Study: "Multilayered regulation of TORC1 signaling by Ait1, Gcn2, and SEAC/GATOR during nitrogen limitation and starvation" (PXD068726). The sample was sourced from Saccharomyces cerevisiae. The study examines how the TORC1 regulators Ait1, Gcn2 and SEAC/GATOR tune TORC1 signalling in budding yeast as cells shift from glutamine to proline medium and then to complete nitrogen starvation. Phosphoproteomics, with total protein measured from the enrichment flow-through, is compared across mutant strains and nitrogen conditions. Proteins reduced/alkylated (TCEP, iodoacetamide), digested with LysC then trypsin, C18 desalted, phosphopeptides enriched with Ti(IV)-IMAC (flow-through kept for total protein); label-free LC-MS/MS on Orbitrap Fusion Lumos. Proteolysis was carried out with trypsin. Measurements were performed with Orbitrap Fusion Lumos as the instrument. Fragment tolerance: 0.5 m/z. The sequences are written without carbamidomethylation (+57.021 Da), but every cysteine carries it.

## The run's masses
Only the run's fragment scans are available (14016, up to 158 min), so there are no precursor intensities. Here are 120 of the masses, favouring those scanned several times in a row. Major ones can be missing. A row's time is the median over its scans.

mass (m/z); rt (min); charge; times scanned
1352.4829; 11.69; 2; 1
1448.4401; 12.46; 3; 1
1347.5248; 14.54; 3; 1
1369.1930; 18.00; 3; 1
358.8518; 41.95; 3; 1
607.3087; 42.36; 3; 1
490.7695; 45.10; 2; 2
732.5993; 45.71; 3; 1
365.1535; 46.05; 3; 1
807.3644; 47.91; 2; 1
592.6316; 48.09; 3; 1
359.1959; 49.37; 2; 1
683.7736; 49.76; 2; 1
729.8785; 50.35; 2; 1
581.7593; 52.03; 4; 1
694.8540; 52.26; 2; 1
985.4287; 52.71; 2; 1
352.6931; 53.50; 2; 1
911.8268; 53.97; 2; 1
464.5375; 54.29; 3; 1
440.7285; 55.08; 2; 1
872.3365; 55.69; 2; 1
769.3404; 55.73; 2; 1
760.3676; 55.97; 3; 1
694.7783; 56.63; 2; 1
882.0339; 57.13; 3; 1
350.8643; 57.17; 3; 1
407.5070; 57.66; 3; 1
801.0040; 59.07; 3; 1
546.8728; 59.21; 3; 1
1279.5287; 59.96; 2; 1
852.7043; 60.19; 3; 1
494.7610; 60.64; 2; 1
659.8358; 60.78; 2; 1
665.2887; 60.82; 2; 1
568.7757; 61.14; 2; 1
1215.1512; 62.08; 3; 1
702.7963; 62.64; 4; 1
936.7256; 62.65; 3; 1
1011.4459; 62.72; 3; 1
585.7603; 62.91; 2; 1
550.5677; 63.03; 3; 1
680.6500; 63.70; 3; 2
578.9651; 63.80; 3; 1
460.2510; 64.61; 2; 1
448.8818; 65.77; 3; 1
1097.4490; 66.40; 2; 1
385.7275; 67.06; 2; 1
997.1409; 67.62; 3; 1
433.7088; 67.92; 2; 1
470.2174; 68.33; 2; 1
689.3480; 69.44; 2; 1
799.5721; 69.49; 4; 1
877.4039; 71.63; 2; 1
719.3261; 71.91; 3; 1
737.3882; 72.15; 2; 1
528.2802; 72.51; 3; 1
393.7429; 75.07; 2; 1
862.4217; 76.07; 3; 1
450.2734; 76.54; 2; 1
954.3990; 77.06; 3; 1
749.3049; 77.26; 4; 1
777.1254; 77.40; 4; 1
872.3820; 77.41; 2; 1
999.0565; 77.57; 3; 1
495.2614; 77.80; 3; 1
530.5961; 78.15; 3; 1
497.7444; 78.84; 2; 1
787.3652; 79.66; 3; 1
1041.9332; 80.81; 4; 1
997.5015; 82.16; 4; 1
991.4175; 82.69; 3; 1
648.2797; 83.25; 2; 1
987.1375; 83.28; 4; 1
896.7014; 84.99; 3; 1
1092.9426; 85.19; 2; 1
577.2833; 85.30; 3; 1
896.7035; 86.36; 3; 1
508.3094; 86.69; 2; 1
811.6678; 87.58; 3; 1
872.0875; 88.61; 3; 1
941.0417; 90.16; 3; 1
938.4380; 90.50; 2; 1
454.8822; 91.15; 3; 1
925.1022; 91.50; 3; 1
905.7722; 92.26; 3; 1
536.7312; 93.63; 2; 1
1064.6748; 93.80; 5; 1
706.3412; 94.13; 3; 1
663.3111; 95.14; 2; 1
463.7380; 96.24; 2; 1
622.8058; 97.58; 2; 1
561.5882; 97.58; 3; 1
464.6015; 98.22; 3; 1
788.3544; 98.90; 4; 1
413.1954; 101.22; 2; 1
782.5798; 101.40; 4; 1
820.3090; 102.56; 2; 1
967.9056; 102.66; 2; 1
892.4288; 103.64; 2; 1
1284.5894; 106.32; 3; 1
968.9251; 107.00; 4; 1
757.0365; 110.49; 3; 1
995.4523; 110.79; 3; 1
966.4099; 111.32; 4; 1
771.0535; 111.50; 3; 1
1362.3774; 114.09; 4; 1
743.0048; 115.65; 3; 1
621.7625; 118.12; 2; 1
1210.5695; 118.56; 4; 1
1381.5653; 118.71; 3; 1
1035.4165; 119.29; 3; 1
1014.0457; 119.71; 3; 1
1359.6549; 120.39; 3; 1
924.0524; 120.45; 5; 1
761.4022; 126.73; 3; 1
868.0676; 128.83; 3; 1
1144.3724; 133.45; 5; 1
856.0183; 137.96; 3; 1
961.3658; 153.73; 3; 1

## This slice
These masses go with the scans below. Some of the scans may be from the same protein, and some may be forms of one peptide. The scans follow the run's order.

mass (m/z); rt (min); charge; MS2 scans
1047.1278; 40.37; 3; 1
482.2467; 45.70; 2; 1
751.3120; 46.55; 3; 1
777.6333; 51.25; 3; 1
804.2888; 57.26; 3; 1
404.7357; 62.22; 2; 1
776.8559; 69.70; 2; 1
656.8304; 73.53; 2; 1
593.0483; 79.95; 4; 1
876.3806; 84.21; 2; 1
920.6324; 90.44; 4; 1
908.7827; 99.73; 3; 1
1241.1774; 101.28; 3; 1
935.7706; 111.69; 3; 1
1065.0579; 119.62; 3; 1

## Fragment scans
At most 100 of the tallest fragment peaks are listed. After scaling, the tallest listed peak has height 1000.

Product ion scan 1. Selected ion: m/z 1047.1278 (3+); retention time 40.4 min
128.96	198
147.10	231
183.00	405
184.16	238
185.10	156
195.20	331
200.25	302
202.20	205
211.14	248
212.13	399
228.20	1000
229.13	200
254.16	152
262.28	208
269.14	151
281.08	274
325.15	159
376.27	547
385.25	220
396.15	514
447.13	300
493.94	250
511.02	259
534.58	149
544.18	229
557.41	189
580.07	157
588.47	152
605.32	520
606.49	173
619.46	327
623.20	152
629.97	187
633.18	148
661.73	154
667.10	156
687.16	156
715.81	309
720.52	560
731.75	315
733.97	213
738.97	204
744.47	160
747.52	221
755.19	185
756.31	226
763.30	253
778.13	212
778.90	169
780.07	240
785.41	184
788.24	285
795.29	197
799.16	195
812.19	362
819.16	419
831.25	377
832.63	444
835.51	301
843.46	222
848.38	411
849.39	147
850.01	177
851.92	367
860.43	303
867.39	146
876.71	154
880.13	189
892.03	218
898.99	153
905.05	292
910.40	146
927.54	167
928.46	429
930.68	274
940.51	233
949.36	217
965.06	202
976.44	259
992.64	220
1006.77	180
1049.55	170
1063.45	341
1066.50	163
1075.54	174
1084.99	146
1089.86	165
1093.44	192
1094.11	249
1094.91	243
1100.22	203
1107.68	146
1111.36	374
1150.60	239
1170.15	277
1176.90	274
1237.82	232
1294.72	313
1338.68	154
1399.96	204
Top candidate: LNNPNSNNSSSNNSNQDTSSSKQDGTANDK
Posterior probability: 99%
From: Nuclear polyadenylated RNA-binding protein 4 (HRP1, Q99383)
Annotated peaks:
y(1)+: 147.10
a(2)+: 200.25
b(2)-NH3+: 211.14
b(2)+: 228.20
y(2)+: 262.28
b(3)-NH3+: 325.15
y(3)+: 376.27
y(4)+: 447.13
y(6)+: 605.32
y(6)+ isotope: 606.49
y(12)++: 619.46
y(18)+++: 633.18
y(7)+: 720.52
b(15)++: 780.07
y(8)+: 848.38
y(8)+ isotope: 849.39
y(17)++: 892.03
y(9)+: 976.44
y(20)++: 1049.55
y(10)+: 1063.45
y(11)+: 1150.60
y(13)+: 1338.68
y(27)++: 1399.96

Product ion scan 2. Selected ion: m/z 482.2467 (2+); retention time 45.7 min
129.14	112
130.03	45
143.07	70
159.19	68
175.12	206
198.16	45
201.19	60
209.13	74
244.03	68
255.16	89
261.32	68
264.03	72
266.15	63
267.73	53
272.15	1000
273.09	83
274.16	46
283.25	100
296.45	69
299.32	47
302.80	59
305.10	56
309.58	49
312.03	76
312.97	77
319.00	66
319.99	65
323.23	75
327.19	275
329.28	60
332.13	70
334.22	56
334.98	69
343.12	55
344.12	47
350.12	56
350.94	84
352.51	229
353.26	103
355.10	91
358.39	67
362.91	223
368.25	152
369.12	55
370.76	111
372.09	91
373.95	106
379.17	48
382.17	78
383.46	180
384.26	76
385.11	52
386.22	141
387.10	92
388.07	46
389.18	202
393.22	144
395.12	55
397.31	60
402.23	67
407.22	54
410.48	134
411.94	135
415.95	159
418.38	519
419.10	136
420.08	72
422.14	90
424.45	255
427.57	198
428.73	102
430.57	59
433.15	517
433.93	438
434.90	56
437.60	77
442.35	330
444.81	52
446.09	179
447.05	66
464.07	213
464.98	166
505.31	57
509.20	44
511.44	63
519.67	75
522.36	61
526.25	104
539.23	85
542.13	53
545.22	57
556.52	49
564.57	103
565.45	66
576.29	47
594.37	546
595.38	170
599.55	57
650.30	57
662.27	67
Top candidate: GLRPST(ph)PR
Posterior probability: 90%
Next best: GLRPS(ph)TPR - 5%
Localization is not certain.
From: Osmosensing histidine protein kinase SLN1 (SLN1, P39928)
Annotated peaks, taking the likeliest candidate:
a(2)+: 143.07
y(1)+: 175.12
y(2)-NH3+: 255.16
y(2)+: 272.15
b(3)+: 327.19
y(3)-H3PO4+: 355.10
b(4)-NH3+: 407.22
b(4)+: 424.45
precursor-H3PO4++: 433.15
y(4)-H3PO4+: 442.35
b(5)+: 511.44
y(5)-H3PO4+: 539.23
b(6)-H3PO4+: 594.37
b(6)-H3PO4+ isotope: 595.38

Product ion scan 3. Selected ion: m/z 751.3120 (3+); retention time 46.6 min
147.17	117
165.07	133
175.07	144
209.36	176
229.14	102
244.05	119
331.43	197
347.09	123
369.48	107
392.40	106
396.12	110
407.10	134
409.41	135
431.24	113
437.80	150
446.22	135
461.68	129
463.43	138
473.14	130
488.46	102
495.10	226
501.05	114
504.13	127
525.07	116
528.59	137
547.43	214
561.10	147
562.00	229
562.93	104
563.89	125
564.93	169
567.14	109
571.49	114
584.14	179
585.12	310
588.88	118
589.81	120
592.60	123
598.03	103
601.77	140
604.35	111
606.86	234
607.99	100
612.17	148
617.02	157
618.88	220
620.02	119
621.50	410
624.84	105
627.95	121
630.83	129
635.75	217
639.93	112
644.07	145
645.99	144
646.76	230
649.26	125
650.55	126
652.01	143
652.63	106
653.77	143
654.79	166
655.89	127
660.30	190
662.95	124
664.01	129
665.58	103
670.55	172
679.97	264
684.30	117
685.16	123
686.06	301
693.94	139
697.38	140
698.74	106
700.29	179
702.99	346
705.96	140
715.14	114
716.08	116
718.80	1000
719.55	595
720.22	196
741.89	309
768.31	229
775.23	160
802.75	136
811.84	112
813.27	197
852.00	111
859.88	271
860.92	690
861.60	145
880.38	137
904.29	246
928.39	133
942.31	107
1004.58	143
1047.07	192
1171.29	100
Top candidate: ENSNSPSSEGNEEDEAEDRR isolated at M+1
Posterior probability: 85%
From: Protein BNI1 (BNI1, P41832)
Annotated peaks:
y(2)+ or b(3)+: 331.43
b(12)++: 617.02
y(16)++: 904.29
y(18)++: 1004.58

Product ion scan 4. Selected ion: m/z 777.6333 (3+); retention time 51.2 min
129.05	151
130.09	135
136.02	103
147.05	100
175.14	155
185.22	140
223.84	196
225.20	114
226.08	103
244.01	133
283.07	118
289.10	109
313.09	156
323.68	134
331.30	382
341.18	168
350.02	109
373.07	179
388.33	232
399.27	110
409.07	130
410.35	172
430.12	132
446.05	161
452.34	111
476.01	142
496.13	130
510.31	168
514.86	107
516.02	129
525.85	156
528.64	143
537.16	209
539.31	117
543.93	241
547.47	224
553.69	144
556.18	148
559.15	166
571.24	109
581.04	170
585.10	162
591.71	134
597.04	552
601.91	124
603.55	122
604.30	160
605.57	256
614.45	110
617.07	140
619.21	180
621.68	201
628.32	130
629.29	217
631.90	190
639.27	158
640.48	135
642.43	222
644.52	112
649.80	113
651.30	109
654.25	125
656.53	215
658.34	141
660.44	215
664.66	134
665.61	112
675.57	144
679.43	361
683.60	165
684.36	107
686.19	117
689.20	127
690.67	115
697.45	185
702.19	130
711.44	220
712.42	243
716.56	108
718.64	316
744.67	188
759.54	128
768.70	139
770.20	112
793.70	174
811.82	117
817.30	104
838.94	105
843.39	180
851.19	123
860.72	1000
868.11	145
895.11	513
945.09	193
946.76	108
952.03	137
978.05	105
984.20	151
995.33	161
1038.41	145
Top candidate: ENSNS(ph)PSSEGNEEDEAEDRR
Posterior probability: 85%
Next best: ENS(ph)NSPSSEGNEEDEAEDRR - 10%
Localization is not certain.
From: Protein BNI1 (BNI1, P41832)
Annotated peaks, taking the likeliest candidate:
y(1)+: 175.14
b(2)+: 244.01
y(2)+: 331.30
y(16)-H3PO4+++: 597.04
y(10)++: 631.90
y(11)++: 660.44
y(14)++: 811.82
b(15)++: 843.39
y(15)++: 860.72
y(16)-H3PO4++: 895.11
b(18)-H3PO4++ or y(17)-H3PO4++: 952.03

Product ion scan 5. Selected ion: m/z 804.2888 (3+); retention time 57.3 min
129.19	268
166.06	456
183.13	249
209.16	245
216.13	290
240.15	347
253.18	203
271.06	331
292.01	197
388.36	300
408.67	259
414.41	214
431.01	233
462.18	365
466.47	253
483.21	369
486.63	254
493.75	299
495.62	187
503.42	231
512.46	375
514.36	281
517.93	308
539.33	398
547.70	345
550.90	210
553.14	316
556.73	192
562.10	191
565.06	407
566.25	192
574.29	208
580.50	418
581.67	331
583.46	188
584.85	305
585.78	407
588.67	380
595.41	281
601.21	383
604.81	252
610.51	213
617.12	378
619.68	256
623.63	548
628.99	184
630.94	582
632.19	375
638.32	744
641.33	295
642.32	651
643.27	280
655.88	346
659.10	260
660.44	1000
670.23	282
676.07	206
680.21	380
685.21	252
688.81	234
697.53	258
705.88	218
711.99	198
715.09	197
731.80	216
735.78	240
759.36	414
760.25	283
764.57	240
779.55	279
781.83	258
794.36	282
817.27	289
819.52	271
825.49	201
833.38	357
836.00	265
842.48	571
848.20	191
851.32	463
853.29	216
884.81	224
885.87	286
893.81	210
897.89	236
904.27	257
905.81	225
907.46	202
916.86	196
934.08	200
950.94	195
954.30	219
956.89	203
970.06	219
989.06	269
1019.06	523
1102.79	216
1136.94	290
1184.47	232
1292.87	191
Top candidate: ENS(ph)NSPSS(ph)EGNEEDEAEDRR
Posterior probability: 40%
Next best: ENSNS(ph)PSS(ph)EGNEEDEAEDRR - 35%
Localization is not certain.
From: Protein BNI1 (BNI1, P41832), if the peptide is right
Annotated peaks, taking the likeliest candidate:
a(2)+: 216.13
y(6)++: 388.36
y(13)+++: 539.33
b(11)-H3PO4++: 583.46
b(11)++ or y(10)++: 632.19
y(11)++: 660.44
y(13)-H3PO4++: 759.36

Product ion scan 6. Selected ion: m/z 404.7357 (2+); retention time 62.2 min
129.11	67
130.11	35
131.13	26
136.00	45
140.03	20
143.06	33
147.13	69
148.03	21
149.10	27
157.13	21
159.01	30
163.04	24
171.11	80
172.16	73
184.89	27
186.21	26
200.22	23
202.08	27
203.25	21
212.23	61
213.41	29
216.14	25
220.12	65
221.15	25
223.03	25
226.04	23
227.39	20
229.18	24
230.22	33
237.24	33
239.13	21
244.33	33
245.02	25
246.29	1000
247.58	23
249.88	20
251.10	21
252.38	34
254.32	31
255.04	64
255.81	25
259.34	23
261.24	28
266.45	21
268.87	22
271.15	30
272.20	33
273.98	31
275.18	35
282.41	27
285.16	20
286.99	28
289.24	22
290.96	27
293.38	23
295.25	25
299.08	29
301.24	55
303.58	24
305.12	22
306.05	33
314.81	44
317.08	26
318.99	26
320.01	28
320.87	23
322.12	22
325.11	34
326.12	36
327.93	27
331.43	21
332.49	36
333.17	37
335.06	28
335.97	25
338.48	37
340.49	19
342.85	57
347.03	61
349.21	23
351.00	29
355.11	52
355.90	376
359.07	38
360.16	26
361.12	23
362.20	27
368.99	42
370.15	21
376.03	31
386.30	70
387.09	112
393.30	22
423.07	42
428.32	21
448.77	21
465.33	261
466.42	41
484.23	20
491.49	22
Top candidate: not identified

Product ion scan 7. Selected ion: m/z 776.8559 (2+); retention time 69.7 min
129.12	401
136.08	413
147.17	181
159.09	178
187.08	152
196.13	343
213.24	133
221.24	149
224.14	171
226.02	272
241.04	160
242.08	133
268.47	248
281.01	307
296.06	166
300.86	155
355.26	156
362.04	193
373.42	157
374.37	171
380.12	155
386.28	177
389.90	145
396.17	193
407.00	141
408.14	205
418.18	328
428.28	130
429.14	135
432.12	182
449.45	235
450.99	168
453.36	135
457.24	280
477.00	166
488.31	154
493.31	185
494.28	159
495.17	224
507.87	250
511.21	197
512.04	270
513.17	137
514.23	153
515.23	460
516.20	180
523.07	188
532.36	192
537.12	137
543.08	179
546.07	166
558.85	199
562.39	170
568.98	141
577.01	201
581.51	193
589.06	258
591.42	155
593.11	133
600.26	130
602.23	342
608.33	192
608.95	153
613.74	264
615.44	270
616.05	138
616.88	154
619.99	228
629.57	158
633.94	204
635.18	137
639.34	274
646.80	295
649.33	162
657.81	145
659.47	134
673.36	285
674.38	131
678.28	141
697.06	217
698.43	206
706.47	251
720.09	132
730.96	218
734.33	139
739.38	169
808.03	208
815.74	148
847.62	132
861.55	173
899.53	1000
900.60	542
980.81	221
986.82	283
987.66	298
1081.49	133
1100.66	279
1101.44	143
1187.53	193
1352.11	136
Top candidate: TS(ph)PSNSPEASPSLAK
Posterior probability: 75%
Next best: T(ph)SPSNSPEASPSLAK - 20%
Localization is not certain.
From: E3 ubiquitin-protein ligase UBR1 (UBR1, P19812)
Annotated peaks, taking the likeliest candidate:
y(1)-H2O+: 129.12
y(1)+: 147.17
a(2)+: 241.04
b(4)-H3PO4+: 355.26
y(4)+: 418.18
y(5)+: 515.23
y(5)+ isotope: 516.20
y(6)+: 602.23
y(7)+: 673.36
y(7)+ isotope: 674.38
y(9)+: 899.53
y(9)+ isotope: 900.60
y(11)+: 1100.66
y(12)+: 1187.53

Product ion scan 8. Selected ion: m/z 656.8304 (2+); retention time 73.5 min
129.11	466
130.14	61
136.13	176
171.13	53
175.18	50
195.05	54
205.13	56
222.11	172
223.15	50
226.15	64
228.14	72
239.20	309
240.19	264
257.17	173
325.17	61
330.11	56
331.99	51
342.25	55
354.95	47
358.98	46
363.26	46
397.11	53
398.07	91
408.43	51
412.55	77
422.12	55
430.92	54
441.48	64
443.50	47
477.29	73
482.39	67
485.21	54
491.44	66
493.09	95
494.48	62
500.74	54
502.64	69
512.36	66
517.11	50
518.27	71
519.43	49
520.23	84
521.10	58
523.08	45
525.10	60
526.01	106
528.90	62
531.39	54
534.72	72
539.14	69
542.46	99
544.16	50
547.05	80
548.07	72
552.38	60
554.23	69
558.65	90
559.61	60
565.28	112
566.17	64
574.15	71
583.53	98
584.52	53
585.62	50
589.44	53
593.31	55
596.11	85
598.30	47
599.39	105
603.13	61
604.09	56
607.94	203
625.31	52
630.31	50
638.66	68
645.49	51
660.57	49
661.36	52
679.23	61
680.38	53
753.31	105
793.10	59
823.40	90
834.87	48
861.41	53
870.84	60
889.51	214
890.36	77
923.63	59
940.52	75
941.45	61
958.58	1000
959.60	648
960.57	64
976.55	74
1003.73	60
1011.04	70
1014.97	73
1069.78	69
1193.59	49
Top candidate: KQPS(ph)LNNIYR
Posterior probability: 98%
From: Protein BNI1 (BNI1, P41832)
Annotated peaks:
immonium Y: 136.13
y(1)+: 175.18
b(2)-H2O+: 239.20
b(2)+: 257.17
a(4)+: 493.09
y(4)+: 565.28
precursor-H3PO4++: 607.94
y(7)-H3PO4+: 861.41
y(8)-H3PO4+: 958.58

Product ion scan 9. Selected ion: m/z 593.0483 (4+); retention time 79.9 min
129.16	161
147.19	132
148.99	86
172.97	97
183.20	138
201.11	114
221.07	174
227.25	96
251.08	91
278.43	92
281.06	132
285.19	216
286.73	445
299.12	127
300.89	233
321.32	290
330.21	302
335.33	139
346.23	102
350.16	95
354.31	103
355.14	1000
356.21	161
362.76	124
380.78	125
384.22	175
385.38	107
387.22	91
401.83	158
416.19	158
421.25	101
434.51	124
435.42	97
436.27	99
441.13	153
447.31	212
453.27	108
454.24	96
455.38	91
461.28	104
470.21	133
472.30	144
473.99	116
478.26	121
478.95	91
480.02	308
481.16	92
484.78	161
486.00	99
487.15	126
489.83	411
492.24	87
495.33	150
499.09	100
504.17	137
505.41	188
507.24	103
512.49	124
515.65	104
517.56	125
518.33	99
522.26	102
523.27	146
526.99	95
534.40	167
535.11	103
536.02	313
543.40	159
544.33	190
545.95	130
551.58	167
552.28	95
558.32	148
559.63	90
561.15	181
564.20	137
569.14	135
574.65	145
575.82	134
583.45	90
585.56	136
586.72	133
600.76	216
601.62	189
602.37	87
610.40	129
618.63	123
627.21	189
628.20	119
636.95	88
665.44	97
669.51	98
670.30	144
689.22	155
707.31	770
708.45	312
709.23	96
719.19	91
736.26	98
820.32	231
Top candidate: RKVSFS(ph)TANEVHIIPSSDSSK
Posterior probability: 40%
Next best: RKVSFST(ph)ANEVHIIPSSDSSK - 30%; RKVS(ph)FSTANEVHIIPSSDSSK - 25%
Localization is not certain.
From: Peroxisomal membrane protein PEX31 (PEX31, P53203)
Annotated peaks, taking the likeliest candidate:
y(1)+: 147.19
b(2)+: 285.19
b(3)+: 384.22
y(4)+: 436.27
b(4)-H2O+: 453.27
y(5)+: 523.27
y(10)++: 536.02
b(10)++: 600.76
y(7)+: 707.31
y(7)+ isotope: 708.45
y(8)+: 820.32

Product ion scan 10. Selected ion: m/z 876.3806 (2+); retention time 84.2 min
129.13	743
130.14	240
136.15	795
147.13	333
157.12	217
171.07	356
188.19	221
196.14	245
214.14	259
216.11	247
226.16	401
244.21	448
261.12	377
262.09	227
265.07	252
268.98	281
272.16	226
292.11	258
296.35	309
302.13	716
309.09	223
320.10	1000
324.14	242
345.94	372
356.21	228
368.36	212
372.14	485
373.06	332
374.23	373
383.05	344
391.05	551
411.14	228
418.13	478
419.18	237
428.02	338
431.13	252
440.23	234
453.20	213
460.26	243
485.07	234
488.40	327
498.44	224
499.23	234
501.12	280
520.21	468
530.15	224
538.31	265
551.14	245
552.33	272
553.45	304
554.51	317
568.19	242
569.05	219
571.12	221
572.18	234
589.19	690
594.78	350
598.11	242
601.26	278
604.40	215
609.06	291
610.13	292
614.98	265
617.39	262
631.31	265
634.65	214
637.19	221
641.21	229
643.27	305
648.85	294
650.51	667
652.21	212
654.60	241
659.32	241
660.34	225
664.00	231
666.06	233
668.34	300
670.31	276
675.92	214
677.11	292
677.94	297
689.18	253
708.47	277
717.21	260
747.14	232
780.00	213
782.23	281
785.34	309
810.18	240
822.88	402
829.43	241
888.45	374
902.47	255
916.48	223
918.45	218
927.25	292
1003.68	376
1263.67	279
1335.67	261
Top candidate: S(ph)SYAFNNGNGATNLNK
Posterior probability: 50%
Next best: SS(ph)YAFNNGNGATNLNK - 50%
Localization is not certain.
From: Deadenylation-dependent mRNA-decapping factor PAT1 (PAT1, P25644)
Annotated peaks, taking the likeliest candidate:
y(1)-H2O+: 129.13
immonium Y: 136.15
y(1)+: 147.13
b(2)-H3PO4+: 157.12
y(2)+: 261.12
b(3)-H3PO4+: 320.10
y(3)-H2O+: 356.21
y(3)+: 374.23
b(4)-H3PO4+: 391.05
b(3)+: 418.13
y(4)+: 488.40
b(5)-H3PO4+: 538.31
y(5)+: 589.19
b(6)-H3PO4+: 652.21
y(6)+: 660.34
y(9)+: 888.45
y(12)+: 1263.67

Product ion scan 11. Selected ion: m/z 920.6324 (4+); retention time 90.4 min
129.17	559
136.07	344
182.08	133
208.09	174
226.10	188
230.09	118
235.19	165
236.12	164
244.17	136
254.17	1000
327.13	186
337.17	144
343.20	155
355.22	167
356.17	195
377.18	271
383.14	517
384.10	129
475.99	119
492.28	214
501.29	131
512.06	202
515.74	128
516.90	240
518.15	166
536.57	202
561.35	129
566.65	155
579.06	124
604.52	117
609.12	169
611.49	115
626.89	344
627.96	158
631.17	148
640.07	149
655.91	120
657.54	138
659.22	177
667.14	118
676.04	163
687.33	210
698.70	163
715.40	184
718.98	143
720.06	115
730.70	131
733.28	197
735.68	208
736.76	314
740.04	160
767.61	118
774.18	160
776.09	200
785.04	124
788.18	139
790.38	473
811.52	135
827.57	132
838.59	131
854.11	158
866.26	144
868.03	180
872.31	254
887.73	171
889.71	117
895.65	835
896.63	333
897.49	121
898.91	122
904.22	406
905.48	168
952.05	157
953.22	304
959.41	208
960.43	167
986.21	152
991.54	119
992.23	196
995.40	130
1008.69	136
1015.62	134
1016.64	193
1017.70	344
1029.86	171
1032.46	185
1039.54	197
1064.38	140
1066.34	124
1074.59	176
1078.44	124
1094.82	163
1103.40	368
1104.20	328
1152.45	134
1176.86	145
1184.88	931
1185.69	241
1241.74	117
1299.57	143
Top candidate: S(ph)S(ph)DEEDFNDIYGDDKPTTTEEVKKEEEQNK
Posterior probability: 98%
From: Nuclear polyadenylated RNA-binding protein 4 (HRP1, Q99383)
Annotated peaks:
y(1)-H2O+: 129.17
immonium Y: 136.07
y(2)-NH3+: 244.17
b(4)+: 579.06
y(20)+++: 790.38
b(7)-H3PO4+: 872.31
y(15)++: 895.65
y(7)+ or y(23)+++: 904.22
y(24)+++: 953.22
y(16)++: 959.41
y(8)+: 1032.46
y(18)++: 1074.59
y(19)++: 1103.40
y(20)++: 1184.88

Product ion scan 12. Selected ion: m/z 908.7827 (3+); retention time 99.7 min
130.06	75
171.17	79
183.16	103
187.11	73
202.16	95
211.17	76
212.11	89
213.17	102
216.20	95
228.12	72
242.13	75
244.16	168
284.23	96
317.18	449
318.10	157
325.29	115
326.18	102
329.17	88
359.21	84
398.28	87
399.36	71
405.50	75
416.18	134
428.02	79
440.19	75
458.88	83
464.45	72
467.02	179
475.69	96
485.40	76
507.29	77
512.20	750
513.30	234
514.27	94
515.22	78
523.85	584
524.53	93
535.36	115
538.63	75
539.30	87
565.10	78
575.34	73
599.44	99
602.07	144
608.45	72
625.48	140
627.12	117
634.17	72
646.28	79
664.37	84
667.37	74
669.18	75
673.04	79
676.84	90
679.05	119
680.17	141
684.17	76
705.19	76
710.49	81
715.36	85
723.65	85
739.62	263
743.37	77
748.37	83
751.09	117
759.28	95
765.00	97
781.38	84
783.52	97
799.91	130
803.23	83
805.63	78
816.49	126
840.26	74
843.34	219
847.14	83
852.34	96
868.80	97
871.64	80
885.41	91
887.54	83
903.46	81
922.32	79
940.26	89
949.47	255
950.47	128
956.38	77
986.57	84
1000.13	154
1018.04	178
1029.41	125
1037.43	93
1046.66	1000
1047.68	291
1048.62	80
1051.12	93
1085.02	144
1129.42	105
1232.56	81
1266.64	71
Top candidate: SNDVQTIGNTSNTDSGSPPLNLPNGPK
Posterior probability: 90%
From: Nuclear polyadenylated RNA-binding protein 4 (HRP1, Q99383)
Annotated peaks:
y(1)-NH3+: 130.06
b(2)+: 202.16
y(2)+: 244.16
y(3)-NH3+: 284.23
b(3)+: 317.18
y(4)-NH3+ or b(4)-H2O+: 398.28
b(4)+: 416.18
y(5)+: 512.20
y(5)+ isotope: 513.30
y(10)++: 523.85
y(6)-NH3+: 608.45
y(6)+: 625.48
y(7)+: 739.62
y(8)+: 852.34
y(9)+: 949.47
y(9)+ isotope: 950.47
y(10)+: 1046.66
y(10)+ isotope: 1047.68

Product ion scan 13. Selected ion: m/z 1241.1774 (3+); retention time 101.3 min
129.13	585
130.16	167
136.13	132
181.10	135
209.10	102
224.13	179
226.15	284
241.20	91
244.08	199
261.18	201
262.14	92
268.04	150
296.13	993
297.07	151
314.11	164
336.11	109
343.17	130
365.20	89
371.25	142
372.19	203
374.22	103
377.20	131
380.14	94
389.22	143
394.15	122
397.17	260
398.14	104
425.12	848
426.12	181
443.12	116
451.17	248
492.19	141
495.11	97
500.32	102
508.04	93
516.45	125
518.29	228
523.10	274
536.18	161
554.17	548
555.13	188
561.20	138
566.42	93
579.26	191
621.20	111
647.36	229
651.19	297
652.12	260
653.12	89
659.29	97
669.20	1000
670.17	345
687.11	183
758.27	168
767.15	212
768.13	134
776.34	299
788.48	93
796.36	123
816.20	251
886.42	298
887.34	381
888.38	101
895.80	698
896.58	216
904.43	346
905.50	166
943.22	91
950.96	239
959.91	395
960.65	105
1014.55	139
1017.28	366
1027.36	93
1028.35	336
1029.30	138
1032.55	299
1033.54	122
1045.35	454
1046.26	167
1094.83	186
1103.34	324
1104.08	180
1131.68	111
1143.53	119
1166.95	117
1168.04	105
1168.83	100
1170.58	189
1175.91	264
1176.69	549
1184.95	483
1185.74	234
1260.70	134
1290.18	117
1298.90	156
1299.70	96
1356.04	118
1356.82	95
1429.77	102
Top candidate: (ac)-S(ph)S(ph)DEEDFNDIYGDDKPTTTEEVKKEEEQNK
Posterior probability: 45%
Next best: (ac)-S(ph)SDEEDFNDIY(ph)GDDKPTTTEEVKKEEEQNK - 15%; (ac)-S(ph)SDEEDFNDIYGDDKPT(ph)TTEEVKKEEEQNK - 10%; (ac)-SS(ph)DEEDFNDIYGDDKPT(ph)TTEEVKKEEEQNK - 5%
Localization is not certain.
From: Nuclear polyadenylated RNA-binding protein 4 (HRP1, Q99383)
Annotated peaks, taking the likeliest candidate:
y(1)-H2O+: 129.13
immonium Y: 136.13
y(2)+: 261.18
y(3)-H2O+: 371.25
y(3)-NH3+: 372.19
b(2)+: 377.20
y(3)+: 389.22
b(3)-H3PO4+: 394.15
b(3)+: 492.19
y(4)+: 518.29
b(4)-H3PO4+: 523.10
y(9)++: 566.42
b(4)+ or b(9)++: 621.20
y(5)+: 647.36
b(6)-H3PO4+: 767.15
b(6)-H3PO4+ isotope: 768.13
y(6)+: 776.34
y(7)-H2O+ or y(15)-H2O++: 886.42
y(15)++: 895.80
y(7)+: 904.43
y(7)+ isotope: 905.50
y(16)++: 959.91
y(8)-H2O+: 1014.55
y(17)++: 1017.28
b(8)-H3PO4+: 1028.35
b(8)-H3PO4+ isotope: 1029.30
y(8)+: 1032.55
y(8)+ isotope: 1033.54
y(19)++: 1103.34
y(9)+: 1131.68
b(19)++: 1166.95
y(20)++: 1184.95
y(10)+: 1260.70
y(22)++: 1298.90
y(23)++: 1356.04

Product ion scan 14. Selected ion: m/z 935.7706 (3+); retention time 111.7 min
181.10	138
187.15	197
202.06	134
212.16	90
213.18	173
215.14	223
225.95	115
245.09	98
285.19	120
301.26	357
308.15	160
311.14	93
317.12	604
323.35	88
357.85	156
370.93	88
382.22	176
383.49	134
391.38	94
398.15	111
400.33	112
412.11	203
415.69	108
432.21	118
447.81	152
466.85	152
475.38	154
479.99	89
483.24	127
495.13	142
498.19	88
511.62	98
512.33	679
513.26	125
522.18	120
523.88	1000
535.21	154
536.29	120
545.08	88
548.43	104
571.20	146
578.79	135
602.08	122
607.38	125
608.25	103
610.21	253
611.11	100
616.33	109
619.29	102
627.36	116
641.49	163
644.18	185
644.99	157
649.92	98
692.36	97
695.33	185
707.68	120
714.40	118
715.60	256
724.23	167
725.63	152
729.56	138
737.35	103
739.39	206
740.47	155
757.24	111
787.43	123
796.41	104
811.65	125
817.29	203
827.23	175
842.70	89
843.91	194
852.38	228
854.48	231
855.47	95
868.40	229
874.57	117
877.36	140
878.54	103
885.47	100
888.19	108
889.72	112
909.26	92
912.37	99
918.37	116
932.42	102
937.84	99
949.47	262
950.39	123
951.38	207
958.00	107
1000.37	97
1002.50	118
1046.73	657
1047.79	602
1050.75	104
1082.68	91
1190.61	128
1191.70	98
Top candidate: SNDVQTIGNTSNTDS(ph)GSPPLNLPNGPK isolated at M+1
Posterior probability: 40%
Next best: SNDVQTIGNTSNT(ph)DSGSPPLNLPNGPK isolated at M+1 - 20%; SNDVQTIGNTSNTDSGS(ph)PPLNLPNGPK isolated at M+1 - 15%; SNDVQTIGNTS(ph)NTDSGSPPLNLPNGPK isolated at M+1 - 10%
Localization is not certain.
From: Nuclear polyadenylated RNA-binding protein 4 (HRP1, Q99383)
Annotated peaks, taking the likeliest candidate:
b(2)+: 202.06
y(3)+: 301.26
b(3)+: 317.12
b(4)-H2O+ or y(4)-NH3+: 398.15
y(5)+: 512.33
y(5)+ isotope: 513.26
y(10)++: 523.88
y(7)+: 739.39
y(8)+: 852.38
y(17)++: 888.19
y(9)+: 949.47
y(9)+ isotope: 950.39
y(10)+: 1046.73
y(12)+: 1190.61
y(12)+ isotope: 1191.70

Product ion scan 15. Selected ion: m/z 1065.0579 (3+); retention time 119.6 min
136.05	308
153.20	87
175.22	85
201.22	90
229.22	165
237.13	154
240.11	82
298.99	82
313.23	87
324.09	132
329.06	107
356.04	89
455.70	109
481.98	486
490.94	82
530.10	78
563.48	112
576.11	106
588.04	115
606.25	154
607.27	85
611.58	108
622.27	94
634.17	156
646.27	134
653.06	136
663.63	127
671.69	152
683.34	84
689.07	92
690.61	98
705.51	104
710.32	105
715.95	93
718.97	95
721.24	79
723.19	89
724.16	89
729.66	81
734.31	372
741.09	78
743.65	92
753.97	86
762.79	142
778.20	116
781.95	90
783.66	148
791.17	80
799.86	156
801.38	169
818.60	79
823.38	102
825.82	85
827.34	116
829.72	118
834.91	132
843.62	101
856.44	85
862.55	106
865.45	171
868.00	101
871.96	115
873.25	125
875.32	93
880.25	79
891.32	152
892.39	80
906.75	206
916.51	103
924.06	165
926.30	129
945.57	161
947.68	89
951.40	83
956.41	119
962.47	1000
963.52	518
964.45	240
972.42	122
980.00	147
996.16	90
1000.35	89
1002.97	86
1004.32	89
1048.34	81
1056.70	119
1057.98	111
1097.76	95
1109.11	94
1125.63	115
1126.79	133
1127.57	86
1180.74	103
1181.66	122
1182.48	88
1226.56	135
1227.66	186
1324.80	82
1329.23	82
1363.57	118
Top candidate: no confident match

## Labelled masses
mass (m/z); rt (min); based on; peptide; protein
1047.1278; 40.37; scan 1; LNNPNSNNSSSNNSNQDTSSSKQDGTANDK; HRP1
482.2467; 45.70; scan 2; GLRPST(ph)PR (site uncertain); SLN1
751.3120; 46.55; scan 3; ENSNSPSSEGNEEDEAEDRR isolated at M+1; BNI1
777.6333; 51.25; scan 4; ENSNS(ph)PSSEGNEEDEAEDRR (site uncertain); BNI1
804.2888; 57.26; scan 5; ENS(ph)NSPSS(ph)EGNEEDEAEDRR (only a guess); BNI1, if the peptide is right
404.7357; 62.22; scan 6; unknown; -
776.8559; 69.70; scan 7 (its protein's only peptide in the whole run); TS(ph)PSNSPEASPSLAK (site uncertain); UBR1 (rests on one peptide)
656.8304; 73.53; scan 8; KQPS(ph)LNNIYR; BNI1
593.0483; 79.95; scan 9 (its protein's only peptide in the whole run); RKVSFS(ph)TANEVHIIPSSDSSK (site uncertain); PEX31 (rests on one peptide)
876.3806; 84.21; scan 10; S(ph)SYAFNNGNGATNLNK (site uncertain); PAT1
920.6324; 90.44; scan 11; S(ph)S(ph)DEEDFNDIYGDDKPTTTEEVKKEEEQNK; HRP1
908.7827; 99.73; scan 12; SNDVQTIGNTSNTDSGSPPLNLPNGPK; HRP1
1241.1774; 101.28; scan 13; (ac)-S(ph)S(ph)DEEDFNDIYGDDKPTTTEEVKKEEEQNK (site uncertain); HRP1
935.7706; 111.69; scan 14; SNDVQTIGNTSNTDS(ph)GSPPLNLPNGPK isolated at M+1 (site uncertain); HRP1
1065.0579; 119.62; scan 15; unknown; -

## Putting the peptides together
- Scans 1, 11, 12, 13 and 14: 3 peptides of Nuclear polyadenylated RNA-binding protein 4 (HRP1, Q99383). These scans cover residues 2-31, 55-84 and 446-472 of its 534 residues.
- Scans 3, 4 and 8: 2 peptides of Protein BNI1 (BNI1, P41832). These scans cover residues 308-317 and 1779-1798 of its 1953 residues. Scan 5 may belong here too.